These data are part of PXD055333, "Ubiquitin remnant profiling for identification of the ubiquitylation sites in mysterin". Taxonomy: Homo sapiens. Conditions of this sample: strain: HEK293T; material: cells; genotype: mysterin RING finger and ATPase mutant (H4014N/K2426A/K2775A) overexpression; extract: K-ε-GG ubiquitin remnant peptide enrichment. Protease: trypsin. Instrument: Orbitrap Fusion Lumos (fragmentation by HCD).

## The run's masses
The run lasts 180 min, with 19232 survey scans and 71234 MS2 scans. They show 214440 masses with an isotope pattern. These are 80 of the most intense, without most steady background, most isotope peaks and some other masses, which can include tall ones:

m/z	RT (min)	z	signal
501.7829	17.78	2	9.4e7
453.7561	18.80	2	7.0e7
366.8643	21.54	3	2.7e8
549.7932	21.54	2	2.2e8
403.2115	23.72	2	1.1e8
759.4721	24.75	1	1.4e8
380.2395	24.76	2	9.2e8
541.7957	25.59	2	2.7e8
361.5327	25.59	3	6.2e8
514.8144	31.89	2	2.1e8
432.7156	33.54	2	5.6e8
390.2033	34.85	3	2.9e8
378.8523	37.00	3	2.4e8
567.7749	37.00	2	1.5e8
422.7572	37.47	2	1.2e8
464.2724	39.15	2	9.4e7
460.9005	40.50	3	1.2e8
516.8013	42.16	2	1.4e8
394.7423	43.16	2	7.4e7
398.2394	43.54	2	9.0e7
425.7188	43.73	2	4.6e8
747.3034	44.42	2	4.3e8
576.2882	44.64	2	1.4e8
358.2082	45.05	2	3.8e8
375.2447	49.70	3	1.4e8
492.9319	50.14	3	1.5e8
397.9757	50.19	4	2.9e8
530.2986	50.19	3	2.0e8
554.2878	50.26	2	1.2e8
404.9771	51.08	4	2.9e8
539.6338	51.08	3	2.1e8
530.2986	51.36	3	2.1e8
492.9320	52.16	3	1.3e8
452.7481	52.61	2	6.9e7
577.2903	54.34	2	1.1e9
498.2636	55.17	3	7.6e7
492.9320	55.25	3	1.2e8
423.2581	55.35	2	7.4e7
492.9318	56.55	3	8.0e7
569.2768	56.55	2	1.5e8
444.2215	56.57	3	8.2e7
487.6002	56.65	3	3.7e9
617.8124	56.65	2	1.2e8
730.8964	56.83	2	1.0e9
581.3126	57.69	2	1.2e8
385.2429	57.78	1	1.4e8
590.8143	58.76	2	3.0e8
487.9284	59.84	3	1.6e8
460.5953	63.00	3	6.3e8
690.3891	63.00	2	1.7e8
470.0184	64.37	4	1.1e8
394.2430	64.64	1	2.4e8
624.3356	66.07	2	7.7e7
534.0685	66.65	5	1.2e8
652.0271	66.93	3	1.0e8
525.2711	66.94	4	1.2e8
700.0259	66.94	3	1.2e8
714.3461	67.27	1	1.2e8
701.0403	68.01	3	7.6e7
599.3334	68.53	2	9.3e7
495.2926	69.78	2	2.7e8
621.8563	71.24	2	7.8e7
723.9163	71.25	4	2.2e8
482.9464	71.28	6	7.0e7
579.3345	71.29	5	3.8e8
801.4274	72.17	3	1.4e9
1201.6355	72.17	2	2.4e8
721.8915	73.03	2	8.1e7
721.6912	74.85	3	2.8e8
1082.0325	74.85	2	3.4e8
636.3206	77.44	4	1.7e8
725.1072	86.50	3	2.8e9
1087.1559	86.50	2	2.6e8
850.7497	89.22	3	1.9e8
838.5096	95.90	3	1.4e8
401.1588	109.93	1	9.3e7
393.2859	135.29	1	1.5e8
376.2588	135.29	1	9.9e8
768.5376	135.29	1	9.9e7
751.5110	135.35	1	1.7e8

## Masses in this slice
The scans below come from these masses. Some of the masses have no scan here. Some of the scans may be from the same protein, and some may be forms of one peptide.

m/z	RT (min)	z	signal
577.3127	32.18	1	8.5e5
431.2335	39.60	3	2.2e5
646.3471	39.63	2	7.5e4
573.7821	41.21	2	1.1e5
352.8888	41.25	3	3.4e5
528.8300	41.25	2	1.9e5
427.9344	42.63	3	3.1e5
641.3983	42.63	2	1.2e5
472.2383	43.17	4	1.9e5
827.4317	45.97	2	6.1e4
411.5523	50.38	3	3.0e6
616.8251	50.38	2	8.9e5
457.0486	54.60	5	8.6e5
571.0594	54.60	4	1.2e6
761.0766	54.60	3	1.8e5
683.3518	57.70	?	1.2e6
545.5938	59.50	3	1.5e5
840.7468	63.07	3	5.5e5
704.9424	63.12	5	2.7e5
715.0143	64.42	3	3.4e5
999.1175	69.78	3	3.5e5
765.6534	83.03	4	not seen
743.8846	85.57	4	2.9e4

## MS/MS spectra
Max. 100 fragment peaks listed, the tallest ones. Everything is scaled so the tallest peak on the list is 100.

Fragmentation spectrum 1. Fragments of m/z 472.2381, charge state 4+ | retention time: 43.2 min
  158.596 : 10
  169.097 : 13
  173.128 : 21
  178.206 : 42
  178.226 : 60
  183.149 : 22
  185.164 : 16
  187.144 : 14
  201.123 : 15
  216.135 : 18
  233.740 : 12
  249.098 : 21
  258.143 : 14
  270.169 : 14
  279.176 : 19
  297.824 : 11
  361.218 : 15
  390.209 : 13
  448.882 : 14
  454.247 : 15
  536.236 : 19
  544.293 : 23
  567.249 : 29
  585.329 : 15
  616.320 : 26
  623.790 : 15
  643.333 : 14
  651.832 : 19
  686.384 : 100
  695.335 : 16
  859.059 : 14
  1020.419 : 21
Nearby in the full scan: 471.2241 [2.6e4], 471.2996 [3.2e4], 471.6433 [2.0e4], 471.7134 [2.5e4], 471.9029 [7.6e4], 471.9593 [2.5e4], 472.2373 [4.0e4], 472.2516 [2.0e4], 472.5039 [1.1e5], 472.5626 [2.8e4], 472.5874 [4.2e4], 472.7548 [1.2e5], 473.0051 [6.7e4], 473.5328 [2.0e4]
Top candidate: unassigned

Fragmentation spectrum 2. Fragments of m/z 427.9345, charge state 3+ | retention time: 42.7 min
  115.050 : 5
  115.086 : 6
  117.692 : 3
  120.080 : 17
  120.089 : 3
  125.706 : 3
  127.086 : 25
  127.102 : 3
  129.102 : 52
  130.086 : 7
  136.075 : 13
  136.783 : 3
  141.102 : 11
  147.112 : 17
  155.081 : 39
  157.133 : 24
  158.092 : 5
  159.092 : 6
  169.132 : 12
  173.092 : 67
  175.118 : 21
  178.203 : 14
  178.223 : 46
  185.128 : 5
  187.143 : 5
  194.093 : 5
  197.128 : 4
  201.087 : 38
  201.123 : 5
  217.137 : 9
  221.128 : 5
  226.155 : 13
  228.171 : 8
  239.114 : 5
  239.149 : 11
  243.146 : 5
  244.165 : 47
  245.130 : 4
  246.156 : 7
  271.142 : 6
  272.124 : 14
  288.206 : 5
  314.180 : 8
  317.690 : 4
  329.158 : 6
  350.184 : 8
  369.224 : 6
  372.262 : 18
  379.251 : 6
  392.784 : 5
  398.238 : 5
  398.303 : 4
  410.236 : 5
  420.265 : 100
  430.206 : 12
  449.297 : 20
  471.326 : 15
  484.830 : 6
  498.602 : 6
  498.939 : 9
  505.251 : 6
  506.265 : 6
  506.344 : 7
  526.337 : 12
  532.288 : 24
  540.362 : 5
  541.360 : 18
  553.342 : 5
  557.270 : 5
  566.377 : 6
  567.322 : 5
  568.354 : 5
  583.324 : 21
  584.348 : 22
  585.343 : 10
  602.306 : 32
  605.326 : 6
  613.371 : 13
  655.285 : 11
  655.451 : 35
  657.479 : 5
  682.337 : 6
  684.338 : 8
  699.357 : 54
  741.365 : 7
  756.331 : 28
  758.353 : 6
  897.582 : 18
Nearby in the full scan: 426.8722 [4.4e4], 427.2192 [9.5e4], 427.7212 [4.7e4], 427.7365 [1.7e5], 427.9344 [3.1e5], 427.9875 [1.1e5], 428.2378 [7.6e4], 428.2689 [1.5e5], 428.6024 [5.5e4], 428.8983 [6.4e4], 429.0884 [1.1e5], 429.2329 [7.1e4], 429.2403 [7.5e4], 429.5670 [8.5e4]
Top candidate: AEAIK(gg)ALVKPK
Probability correct: 99%
Could also be: nothing close
Identified fragments: y1 = 147.112; y2 = 244.165; y3 = 372.262; y4 = 471.326; y6 = 655.451; y7 = 897.582; y7(2+) = 449.297; y9(2+) = 541.360; b2 = 201.087; b3 = 272.124; b5(2+) = 314.180; b10(2+) = 568.354; y1-18 = 129.102; y1-17 = 130.086; y2-18 = 226.155; a2 = 173.092; internal-K(gg)ALV = 526.337

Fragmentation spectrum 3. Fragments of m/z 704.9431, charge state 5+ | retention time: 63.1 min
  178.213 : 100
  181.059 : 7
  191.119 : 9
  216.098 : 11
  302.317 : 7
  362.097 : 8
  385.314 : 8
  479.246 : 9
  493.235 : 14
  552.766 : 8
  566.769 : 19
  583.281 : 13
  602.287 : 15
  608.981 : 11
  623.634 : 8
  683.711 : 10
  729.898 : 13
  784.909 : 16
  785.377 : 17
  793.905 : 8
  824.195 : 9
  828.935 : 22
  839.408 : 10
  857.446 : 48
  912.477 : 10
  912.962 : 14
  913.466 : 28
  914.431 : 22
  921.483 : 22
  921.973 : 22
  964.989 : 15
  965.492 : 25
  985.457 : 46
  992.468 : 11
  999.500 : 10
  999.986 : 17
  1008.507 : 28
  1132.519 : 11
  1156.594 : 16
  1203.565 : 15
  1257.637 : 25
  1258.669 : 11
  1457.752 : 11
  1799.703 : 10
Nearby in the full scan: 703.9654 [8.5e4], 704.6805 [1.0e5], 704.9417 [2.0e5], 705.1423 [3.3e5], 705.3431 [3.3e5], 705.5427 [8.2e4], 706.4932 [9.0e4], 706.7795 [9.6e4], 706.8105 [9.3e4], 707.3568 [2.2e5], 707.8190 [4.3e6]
Top candidate: LQREEEEAFASSQSSQGAQSLTFSKFEEK(gg)K
Probability correct: 50%
Could also be: LQREEEEAFASSQSSQGAQSLTFSK(gg)FEEKK (prob. 20%); LQREEEEAFASSQSSQGAQSLTFSKFEEKK(gg) (prob. 15%)
The doubt is over which residue is modified.
Identified fragments for the leading candidate: y8 = 1156.594; y9 = 1257.637; y11 = 1457.752; y13(2+) = 828.935; y14(2+) = 857.446; y15(2+) = 921.483; y16(2+) = 964.989; y17(2+) = 1008.507; b6 = 785.377; b7 = 914.431; b8 = 985.457; b8(2+) = 493.235; b9 = 1132.519; b9(2+) = 566.769; b10 = 1203.565; b10(2+) = 602.287; y12-17(2+) = 784.909; y15-18(2+) = 912.477; y15-17(2+) = 912.962; y17-18(2+) = 999.500; y17-17(2+) = 999.986; b3-17(2+) = 191.119; internal-SQ = 216.098; y15-17(2+)+i = 913.466; y16(2+)+i = 965.492

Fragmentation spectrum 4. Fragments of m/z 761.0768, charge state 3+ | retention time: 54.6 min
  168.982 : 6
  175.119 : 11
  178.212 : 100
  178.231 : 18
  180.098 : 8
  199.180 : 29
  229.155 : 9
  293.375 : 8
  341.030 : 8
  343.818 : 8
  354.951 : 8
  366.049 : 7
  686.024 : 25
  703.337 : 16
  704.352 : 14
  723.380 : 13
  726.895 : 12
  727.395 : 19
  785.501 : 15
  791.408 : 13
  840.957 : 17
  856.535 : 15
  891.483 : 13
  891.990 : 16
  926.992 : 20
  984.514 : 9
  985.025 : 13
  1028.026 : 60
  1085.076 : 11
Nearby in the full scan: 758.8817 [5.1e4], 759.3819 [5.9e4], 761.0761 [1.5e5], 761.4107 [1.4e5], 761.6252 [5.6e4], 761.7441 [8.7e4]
Top candidate: LLSDATVEKDESHAGK(gg)VVLR
Probability correct: 99%
Could also be: nothing close
Identified fragments: y1 = 175.119; y6 = 785.501; y7 = 856.535; y12(2+) = 726.895; y13(2+) = 791.408; y14(2+) = 840.957; y15(2+) = 891.483; y16(2+) = 926.992; y17(2+) = 984.514; y18(2+) = 1028.026; y19(3+) = 723.380; b13-18(2+) = 704.352; a2 = 199.180; y12(2+)+i = 727.395; y15(2+)+i = 891.990; y17(2+)+i = 985.025

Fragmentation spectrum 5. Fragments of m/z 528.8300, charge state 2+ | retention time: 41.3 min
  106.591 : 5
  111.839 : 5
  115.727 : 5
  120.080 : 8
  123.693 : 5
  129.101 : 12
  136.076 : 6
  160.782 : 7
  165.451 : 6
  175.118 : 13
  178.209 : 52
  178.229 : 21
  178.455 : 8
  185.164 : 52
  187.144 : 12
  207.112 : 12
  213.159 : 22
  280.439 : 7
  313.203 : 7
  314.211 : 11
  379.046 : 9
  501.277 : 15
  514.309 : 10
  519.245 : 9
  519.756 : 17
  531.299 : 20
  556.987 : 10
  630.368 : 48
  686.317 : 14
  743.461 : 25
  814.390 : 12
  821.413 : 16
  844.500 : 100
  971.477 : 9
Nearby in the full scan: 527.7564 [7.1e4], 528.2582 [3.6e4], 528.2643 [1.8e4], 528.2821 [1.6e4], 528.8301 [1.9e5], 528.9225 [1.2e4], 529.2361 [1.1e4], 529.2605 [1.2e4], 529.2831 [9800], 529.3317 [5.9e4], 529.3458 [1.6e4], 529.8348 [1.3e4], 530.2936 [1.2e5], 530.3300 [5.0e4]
Top candidate: VITLVK(gg)NR
Probability correct: 99%
Could also be: nothing close
Identified fragments: y1 = 175.118; y3 = 531.299; y4 = 630.368; y5 = 743.461; y6 = 844.500; b2 = 213.159; b3 = 314.211; a2 = 185.164

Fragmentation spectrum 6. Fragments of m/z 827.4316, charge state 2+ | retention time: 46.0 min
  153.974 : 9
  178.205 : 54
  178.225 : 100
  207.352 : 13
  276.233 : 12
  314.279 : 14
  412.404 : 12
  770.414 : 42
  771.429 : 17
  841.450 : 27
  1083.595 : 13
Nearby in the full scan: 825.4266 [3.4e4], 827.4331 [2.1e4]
Top candidate: EIQEAK(gg)APSPSINR
Probability correct: 60%
Could also be: nothing close
Identified fragments: y7 = 770.414; y8 = 841.450; y9 = 1083.595

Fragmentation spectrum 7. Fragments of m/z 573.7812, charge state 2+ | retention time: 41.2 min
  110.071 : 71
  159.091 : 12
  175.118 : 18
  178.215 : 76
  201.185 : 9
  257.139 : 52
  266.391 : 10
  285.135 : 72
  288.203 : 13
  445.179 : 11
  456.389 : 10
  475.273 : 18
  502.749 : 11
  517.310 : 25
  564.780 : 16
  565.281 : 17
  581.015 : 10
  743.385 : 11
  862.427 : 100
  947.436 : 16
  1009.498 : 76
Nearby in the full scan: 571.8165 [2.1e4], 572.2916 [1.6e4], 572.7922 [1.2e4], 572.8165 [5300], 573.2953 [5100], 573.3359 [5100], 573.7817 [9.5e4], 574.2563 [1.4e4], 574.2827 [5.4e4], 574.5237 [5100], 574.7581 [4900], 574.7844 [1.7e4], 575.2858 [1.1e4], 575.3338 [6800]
Top candidate: HFTEDIQTR
Probability correct: 85%
Could also be: nothing close
Identified fragments: y1 = 175.118; y4 = 517.310; y7 = 862.427; y8 = 1009.498; b2 = 285.135; a2 = 257.139; prec-18(2+) = 564.780; immonium H = 110.071; prec-18(2+)+i = 565.281

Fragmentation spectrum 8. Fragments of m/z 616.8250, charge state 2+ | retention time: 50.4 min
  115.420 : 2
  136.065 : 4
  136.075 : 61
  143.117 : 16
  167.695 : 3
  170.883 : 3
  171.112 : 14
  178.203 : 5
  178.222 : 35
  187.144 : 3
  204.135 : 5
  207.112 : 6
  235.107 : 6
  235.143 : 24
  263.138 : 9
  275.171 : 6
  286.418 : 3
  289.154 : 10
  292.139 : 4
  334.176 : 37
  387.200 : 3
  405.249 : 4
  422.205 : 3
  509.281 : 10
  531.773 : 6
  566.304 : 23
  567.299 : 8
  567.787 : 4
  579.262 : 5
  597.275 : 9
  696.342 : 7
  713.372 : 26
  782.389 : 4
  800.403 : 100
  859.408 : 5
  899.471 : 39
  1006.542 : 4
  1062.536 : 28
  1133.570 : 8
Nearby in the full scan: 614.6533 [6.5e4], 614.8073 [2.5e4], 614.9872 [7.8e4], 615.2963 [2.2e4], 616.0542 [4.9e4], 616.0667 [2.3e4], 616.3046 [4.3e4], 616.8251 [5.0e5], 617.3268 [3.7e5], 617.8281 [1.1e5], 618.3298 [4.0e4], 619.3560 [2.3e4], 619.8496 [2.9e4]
Top candidate: VAYVSFGPHAGK
Probability correct: 99%
Could also be: nothing close
Identified fragments: y2 = 204.135; y3 = 275.171; y5 = 509.281; y6 = 566.304; y7 = 713.372; y8 = 800.403; y9 = 899.471; y10 = 1062.536; y10(2+) = 531.773; y11 = 1133.570; b2 = 171.112; b3 = 334.176; y7-17 = 696.342; y8-18 = 782.389; a2 = 143.117; internal-AY-28 = 207.112; internal-AY = 235.107; internal-YV-28 = 235.143; internal-YV = 263.138; internal-GPH = 292.139; immonium Y = 136.075

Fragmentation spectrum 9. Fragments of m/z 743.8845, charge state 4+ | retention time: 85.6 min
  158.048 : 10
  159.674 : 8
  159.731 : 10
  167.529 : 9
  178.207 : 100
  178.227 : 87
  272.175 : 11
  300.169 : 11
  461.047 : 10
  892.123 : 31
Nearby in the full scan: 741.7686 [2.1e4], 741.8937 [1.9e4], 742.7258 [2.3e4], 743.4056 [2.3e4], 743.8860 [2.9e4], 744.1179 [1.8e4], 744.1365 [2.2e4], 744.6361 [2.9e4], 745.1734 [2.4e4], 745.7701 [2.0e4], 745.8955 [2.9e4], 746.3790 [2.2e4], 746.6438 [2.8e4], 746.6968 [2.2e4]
Top candidate: IWPEIK(gg)VPRPDALDNESWGFVHPR
Probability correct: 60%
Could also be: nothing close
Identified fragments: y2 = 272.175; b2 = 300.169

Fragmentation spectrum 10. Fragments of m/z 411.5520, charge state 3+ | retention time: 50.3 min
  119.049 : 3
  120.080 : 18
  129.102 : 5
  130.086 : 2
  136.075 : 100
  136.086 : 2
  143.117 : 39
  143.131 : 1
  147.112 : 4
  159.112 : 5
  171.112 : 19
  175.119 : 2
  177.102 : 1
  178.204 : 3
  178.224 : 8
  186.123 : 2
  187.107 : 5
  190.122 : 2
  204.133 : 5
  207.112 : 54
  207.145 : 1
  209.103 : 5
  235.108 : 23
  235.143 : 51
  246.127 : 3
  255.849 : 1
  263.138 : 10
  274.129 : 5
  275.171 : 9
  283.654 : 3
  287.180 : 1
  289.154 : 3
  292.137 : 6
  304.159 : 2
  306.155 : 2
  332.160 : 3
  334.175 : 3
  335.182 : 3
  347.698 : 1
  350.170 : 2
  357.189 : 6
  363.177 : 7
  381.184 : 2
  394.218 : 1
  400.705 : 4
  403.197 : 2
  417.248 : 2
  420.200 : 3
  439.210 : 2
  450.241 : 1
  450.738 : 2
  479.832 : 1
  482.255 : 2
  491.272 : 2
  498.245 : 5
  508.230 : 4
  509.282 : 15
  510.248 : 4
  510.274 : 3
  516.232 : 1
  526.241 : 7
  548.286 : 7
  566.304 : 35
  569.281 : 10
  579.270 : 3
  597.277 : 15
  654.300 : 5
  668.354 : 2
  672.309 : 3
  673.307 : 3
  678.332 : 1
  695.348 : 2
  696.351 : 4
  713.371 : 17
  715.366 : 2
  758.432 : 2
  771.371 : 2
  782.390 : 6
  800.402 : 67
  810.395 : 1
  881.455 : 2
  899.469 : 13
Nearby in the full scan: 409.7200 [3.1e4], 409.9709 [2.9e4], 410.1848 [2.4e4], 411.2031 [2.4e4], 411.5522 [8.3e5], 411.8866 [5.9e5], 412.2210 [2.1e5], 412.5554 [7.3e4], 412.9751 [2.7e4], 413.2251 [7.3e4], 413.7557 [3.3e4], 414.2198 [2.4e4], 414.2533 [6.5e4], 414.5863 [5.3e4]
The same neutral mass as scan 8, in a different charge state and at about the same time. Shared peaks include scan 8's b3, y2, y3, y5, y6, y7, y8 and y9.
Top candidate: VAYVSFGPHAGK
Probability correct: 99%
Could also be: nothing close
Identified fragments: y1 = 147.112; y2 = 204.133; y3 = 275.171; y5 = 509.282; y6 = 566.304; y6(2+) = 283.654; y7 = 713.371; y7(2+) = 357.189; y8 = 800.402; y8(2+) = 400.705; y9 = 899.469; y9(2+) = 450.241; b2 = 171.112; b3 = 334.175; y1-18 = 129.102; y1-17 = 130.086; y2-18 = 186.123; y2-17 = 187.107; y4-18 = 394.218; y7-17 = 696.351; y8-18 = 782.390; y9-18 = 881.455; a2 = 143.117; internal-AY-28 = 207.112; internal-HA = 209.103; internal-AY = 235.108; internal-YV-28 = 235.143; internal-YV = 263.138; internal-GPH = 292.137; internal-PHA = 306.155; internal-YVS-18 = 332.160; internal-YVS = 350.170; internal-GPHA = 363.177; internal-FGPH = 439.210; immonium F = 120.080; immonium Y = 136.075

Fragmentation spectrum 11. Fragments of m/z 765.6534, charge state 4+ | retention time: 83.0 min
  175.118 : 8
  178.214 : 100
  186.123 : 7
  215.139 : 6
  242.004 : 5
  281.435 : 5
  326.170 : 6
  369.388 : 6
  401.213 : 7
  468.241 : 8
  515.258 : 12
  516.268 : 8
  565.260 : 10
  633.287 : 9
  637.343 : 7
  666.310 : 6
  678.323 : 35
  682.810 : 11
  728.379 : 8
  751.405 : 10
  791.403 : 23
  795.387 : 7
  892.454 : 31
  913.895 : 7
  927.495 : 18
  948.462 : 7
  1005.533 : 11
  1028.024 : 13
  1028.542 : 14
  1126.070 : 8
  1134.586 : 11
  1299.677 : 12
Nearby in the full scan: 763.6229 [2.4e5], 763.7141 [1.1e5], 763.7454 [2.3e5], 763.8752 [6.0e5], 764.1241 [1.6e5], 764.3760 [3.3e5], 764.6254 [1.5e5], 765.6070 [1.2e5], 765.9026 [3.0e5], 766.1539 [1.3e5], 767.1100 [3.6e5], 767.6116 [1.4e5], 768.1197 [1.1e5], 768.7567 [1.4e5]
Top candidate: K(gg)IEQDTDTKITISPLQELTLYNPER
Probability correct: 55%
Could also be: KIEQDTDTK(gg)ITISPLQELTLYNPER (prob. 35%)
The doubt is over which residue is modified.
Identified fragments for the leading candidate: y1 = 175.118; y3 = 401.213; y4 = 515.258; y5 = 678.323; y6 = 791.403; y7 = 892.454; y8 = 1005.533; y9 = 1134.586; b17(2+) = 1028.024; y12-17(2+) = 728.379; b3-17 = 468.241

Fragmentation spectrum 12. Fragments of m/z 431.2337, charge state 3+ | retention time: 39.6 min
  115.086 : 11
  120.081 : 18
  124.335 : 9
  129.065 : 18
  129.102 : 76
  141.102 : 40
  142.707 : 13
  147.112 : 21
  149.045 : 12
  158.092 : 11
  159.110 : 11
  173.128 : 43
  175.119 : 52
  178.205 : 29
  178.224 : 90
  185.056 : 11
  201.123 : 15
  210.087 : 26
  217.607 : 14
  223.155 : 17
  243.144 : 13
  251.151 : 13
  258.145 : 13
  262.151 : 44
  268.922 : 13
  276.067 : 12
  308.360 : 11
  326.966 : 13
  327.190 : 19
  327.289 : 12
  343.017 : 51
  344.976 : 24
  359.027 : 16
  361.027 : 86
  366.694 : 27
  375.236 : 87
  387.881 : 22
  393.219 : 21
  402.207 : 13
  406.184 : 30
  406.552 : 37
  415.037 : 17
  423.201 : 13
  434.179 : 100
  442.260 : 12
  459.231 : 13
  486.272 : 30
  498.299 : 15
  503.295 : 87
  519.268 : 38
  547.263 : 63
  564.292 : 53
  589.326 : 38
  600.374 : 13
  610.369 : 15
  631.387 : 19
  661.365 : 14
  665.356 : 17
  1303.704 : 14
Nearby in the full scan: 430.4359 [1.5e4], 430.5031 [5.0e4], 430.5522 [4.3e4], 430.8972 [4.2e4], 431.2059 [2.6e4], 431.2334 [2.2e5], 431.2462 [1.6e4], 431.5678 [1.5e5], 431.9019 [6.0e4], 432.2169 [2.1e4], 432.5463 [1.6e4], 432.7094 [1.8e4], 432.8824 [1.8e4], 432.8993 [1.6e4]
Top candidate: (pyro)-QGQHIK(gg)QLSR
Probability correct: 99%
Could also be: nothing close
Identified fragments: y1 = 175.119; y2 = 262.151; y3 = 375.236; y4 = 503.295; b4 = 434.179; b5 = 547.263; b7(2+) = 459.231; y1-17 = 158.092; y4-17 = 486.272; y4-18(2+) = 243.144; a4 = 406.184; a5 = 519.268

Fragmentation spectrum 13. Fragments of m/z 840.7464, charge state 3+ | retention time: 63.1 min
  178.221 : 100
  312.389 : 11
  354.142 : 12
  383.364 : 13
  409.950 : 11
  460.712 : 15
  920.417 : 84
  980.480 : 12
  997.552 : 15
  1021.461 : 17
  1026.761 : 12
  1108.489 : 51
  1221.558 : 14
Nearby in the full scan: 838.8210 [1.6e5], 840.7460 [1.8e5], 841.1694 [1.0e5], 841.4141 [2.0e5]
Top candidate: ENAGAAEK(gg)SITILSTPEGTSAAC(cam)K
Probability correct: 60%
Could also be: nothing close
Identified fragments: y9 = 920.417; y9(2+) = 460.712; y10 = 1021.461; y11 = 1108.489; y12 = 1221.558; b4-18 = 354.142

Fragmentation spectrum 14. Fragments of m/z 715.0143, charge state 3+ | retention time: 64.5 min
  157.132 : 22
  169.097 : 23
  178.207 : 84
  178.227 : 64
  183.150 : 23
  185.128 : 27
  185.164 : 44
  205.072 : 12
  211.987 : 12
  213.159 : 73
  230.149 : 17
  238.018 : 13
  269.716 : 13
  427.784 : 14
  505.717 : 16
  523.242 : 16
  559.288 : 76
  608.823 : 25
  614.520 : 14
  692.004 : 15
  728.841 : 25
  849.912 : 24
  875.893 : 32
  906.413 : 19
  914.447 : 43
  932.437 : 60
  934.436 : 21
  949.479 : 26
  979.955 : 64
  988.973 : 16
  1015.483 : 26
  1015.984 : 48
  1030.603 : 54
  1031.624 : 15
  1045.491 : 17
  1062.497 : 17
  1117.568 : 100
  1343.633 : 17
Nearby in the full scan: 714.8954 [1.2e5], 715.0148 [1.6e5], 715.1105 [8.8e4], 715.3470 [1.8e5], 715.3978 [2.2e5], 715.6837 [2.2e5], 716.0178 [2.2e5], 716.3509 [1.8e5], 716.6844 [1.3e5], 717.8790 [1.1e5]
Top candidate: IAMEK(gg)LSGHQFENYSFK
Probability correct: 90%
Could also be: nothing close
Identified fragments: y7 = 934.436; y8 = 1062.497; y12(2+) = 728.841; y13(2+) = 849.912; y14(2+) = 914.447; y15(2+) = 979.955; y16(2+) = 1015.483; b2 = 185.128; y8-17(2+) = 523.242; a2 = 157.132; y16(2+)+i = 1015.984

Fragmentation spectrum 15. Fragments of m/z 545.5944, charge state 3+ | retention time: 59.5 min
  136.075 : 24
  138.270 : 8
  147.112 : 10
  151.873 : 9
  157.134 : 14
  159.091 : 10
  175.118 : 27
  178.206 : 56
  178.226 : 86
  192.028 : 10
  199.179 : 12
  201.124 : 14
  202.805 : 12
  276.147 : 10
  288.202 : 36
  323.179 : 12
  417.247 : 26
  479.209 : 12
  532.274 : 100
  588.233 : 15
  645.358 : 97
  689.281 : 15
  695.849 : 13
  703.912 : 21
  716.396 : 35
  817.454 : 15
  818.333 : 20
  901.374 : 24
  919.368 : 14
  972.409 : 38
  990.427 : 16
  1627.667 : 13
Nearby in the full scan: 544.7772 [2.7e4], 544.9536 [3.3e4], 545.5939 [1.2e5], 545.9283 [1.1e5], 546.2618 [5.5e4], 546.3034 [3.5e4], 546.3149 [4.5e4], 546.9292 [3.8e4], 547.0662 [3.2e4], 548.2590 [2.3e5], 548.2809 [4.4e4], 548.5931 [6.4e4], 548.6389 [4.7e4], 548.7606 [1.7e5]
Top candidate: SAEHYTETALDEIR
Probability correct: 99%
Could also be: nothing close
Identified fragments: y1 = 175.118; y2 = 288.202; y3 = 417.247; y4 = 532.274; y5 = 645.358; y5(2+) = 323.179; y6 = 716.396; y7 = 817.454; b5 = 588.233; b6 = 689.281; b7 = 818.333; b8 = 919.368; b9 = 990.427; b8-18 = 901.374; b9-18 = 972.409; immonium Y = 136.075

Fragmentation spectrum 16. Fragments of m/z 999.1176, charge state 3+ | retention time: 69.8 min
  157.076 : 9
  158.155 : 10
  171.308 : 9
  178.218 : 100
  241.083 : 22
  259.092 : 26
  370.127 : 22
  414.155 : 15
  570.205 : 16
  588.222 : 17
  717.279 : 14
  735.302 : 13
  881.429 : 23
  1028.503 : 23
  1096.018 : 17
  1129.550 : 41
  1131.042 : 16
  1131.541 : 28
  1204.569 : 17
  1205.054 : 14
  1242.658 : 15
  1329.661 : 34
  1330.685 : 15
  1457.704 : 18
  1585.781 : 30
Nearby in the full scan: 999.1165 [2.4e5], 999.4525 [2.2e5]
Top candidate: EEEEAFASSQSSQGAQSLTFSK(gg)FEEK
Probability correct: 90%
Could also be: nothing close
Identified fragments: y6 = 881.429; y7 = 1028.503; y8 = 1129.550; y9 = 1242.658; y10 = 1329.661; y11 = 1457.704; y13 = 1585.781; y20(2+) = 1131.042; y21(2+) = 1204.569; b2 = 259.092; b5 = 588.222; b2-18 = 241.083; b3-18 = 370.127; b5-18 = 570.205; b6-18 = 717.279; y20(2+)+i = 1131.541

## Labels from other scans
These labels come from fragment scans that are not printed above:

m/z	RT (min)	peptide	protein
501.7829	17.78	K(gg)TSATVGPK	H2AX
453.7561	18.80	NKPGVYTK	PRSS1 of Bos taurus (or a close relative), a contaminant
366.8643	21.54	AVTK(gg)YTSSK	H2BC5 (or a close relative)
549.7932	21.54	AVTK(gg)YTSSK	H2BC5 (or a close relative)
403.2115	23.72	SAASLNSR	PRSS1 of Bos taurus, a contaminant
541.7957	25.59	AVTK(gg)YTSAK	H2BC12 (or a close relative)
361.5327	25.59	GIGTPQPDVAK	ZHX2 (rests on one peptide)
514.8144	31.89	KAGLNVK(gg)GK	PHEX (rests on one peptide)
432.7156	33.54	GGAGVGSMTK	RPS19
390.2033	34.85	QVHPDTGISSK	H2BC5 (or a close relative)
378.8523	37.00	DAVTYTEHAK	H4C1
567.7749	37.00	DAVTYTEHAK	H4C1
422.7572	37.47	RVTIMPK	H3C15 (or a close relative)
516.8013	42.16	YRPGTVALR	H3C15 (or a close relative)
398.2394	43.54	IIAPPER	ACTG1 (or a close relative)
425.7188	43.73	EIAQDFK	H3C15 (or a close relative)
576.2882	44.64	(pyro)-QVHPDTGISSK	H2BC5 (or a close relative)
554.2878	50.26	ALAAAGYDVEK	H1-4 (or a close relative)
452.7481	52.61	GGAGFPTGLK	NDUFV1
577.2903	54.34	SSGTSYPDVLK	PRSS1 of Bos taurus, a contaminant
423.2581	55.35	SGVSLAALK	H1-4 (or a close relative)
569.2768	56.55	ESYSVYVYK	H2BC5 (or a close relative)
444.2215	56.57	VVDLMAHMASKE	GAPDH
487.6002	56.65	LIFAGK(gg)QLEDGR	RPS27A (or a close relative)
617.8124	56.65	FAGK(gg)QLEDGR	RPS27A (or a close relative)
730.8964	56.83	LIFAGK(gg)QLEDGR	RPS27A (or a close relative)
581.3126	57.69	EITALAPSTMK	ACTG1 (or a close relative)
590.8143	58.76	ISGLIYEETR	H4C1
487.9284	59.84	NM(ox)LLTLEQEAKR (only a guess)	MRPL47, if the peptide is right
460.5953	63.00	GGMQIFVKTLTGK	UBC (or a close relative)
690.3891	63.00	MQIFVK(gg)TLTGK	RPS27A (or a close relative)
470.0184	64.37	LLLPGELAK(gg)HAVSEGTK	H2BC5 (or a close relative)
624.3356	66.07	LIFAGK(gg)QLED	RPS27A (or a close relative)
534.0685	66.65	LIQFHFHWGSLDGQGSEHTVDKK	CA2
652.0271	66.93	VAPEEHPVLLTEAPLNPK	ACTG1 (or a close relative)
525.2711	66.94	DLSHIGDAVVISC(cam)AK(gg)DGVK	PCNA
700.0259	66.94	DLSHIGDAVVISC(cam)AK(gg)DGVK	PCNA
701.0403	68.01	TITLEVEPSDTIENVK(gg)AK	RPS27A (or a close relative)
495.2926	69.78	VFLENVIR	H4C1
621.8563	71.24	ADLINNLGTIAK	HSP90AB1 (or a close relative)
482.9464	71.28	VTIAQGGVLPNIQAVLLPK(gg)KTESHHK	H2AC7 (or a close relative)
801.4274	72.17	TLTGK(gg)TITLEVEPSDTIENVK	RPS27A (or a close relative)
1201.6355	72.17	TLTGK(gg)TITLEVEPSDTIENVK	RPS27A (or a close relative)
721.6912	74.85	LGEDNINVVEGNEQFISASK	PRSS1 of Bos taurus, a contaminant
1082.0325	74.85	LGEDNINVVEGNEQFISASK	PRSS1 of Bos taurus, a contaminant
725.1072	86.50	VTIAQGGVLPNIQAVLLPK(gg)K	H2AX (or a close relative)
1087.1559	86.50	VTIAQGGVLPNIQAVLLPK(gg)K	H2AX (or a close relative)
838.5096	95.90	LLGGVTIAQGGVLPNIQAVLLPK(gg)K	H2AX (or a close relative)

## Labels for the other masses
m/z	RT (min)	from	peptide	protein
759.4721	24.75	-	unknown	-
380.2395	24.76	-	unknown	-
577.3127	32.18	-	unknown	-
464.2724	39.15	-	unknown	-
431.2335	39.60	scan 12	(pyro)-QGQHIK(gg)QLSR	IGF2BP3
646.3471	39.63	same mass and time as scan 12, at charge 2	(pyro)-QGQHIK(gg)QLSR	IGF2BP3
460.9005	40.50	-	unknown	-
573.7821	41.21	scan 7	HFTEDIQTR	SRPK1 (or a close relative)
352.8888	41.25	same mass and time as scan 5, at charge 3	VITLVK(gg)NR	ALG5
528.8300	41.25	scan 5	VITLVK(gg)NR	ALG5
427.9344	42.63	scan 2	AEAIK(gg)ALVKPK	RPL29
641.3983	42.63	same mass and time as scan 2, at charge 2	AEAIK(gg)ALVKPK	RPL29
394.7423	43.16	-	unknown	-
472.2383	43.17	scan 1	unknown	-
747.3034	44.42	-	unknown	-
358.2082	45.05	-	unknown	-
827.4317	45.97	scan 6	EIQEAK(gg)APSPSINR (uncertain)	RABGEF1, if the peptide is right
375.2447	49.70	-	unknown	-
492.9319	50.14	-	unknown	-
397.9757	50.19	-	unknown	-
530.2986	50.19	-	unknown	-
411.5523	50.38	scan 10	VAYVSFGPHAGK	RPL14
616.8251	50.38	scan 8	VAYVSFGPHAGK	RPL14
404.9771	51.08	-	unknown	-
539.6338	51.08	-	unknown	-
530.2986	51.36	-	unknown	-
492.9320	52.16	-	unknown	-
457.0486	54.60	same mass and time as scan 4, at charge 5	LLSDATVEKDESHAGK(gg)VVLR	FAM50A
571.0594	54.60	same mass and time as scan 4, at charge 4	LLSDATVEKDESHAGK(gg)VVLR	FAM50A
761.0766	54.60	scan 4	LLSDATVEKDESHAGK(gg)VVLR	FAM50A
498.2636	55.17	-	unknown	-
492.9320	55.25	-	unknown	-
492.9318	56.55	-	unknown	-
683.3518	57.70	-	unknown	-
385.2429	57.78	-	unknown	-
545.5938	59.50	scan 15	SAEHYTETALDEIR	SRPK1
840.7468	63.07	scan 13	ENAGAAEK(gg)SITILSTPEGTSAAC(cam)K (uncertain)	IGF2BP3, if the peptide is right
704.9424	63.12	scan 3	LQREEEEAFASSQSSQGAQSLTFSKFEEK(gg)K (site uncertain)	RABGEF1
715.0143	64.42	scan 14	IAMEK(gg)LSGHQFENYSFK	IGF2BP2
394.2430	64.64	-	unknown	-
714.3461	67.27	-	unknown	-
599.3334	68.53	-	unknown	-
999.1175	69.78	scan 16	EEEEAFASSQSSQGAQSLTFSK(gg)FEEK	RABGEF1
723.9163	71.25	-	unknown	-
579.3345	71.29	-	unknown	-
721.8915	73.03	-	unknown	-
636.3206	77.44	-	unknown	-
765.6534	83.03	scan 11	K(gg)IEQDTDTKITISPLQELTLYNPER (site uncertain)	IGF2BP3
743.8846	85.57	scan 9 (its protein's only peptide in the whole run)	IWPEIK(gg)VPRPDALDNESWGFVHPR (uncertain)	RETREG3, if the peptide is right (rests on one peptide)
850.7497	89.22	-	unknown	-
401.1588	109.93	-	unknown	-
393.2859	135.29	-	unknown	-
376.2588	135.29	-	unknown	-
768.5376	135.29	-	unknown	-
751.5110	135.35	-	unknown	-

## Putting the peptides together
- Scans 3 and 16: 2 peptides of Rab5 GDP/GTP exchange factor (RABGEF1, Q9UJ41). These scans cover residues 61-90 of its 491 residues. Scan 6 may belong here too.
- Scans 7 and 15: 2 peptides of SRSF protein kinase 1 (SRPK1, Q96SB4). These scans cover residues 113-126 and 507-515 of its 655 residues. 1 of the peptides could also come from a close relative.
- Scans 11 and 12: 2 peptides of Insulin-like growth factor 2 mRNA-binding protein 3 (IGF2BP3, O00425). These scans cover residues 301-325 and 424-433 of its 579 residues. Scan 13 may belong here too.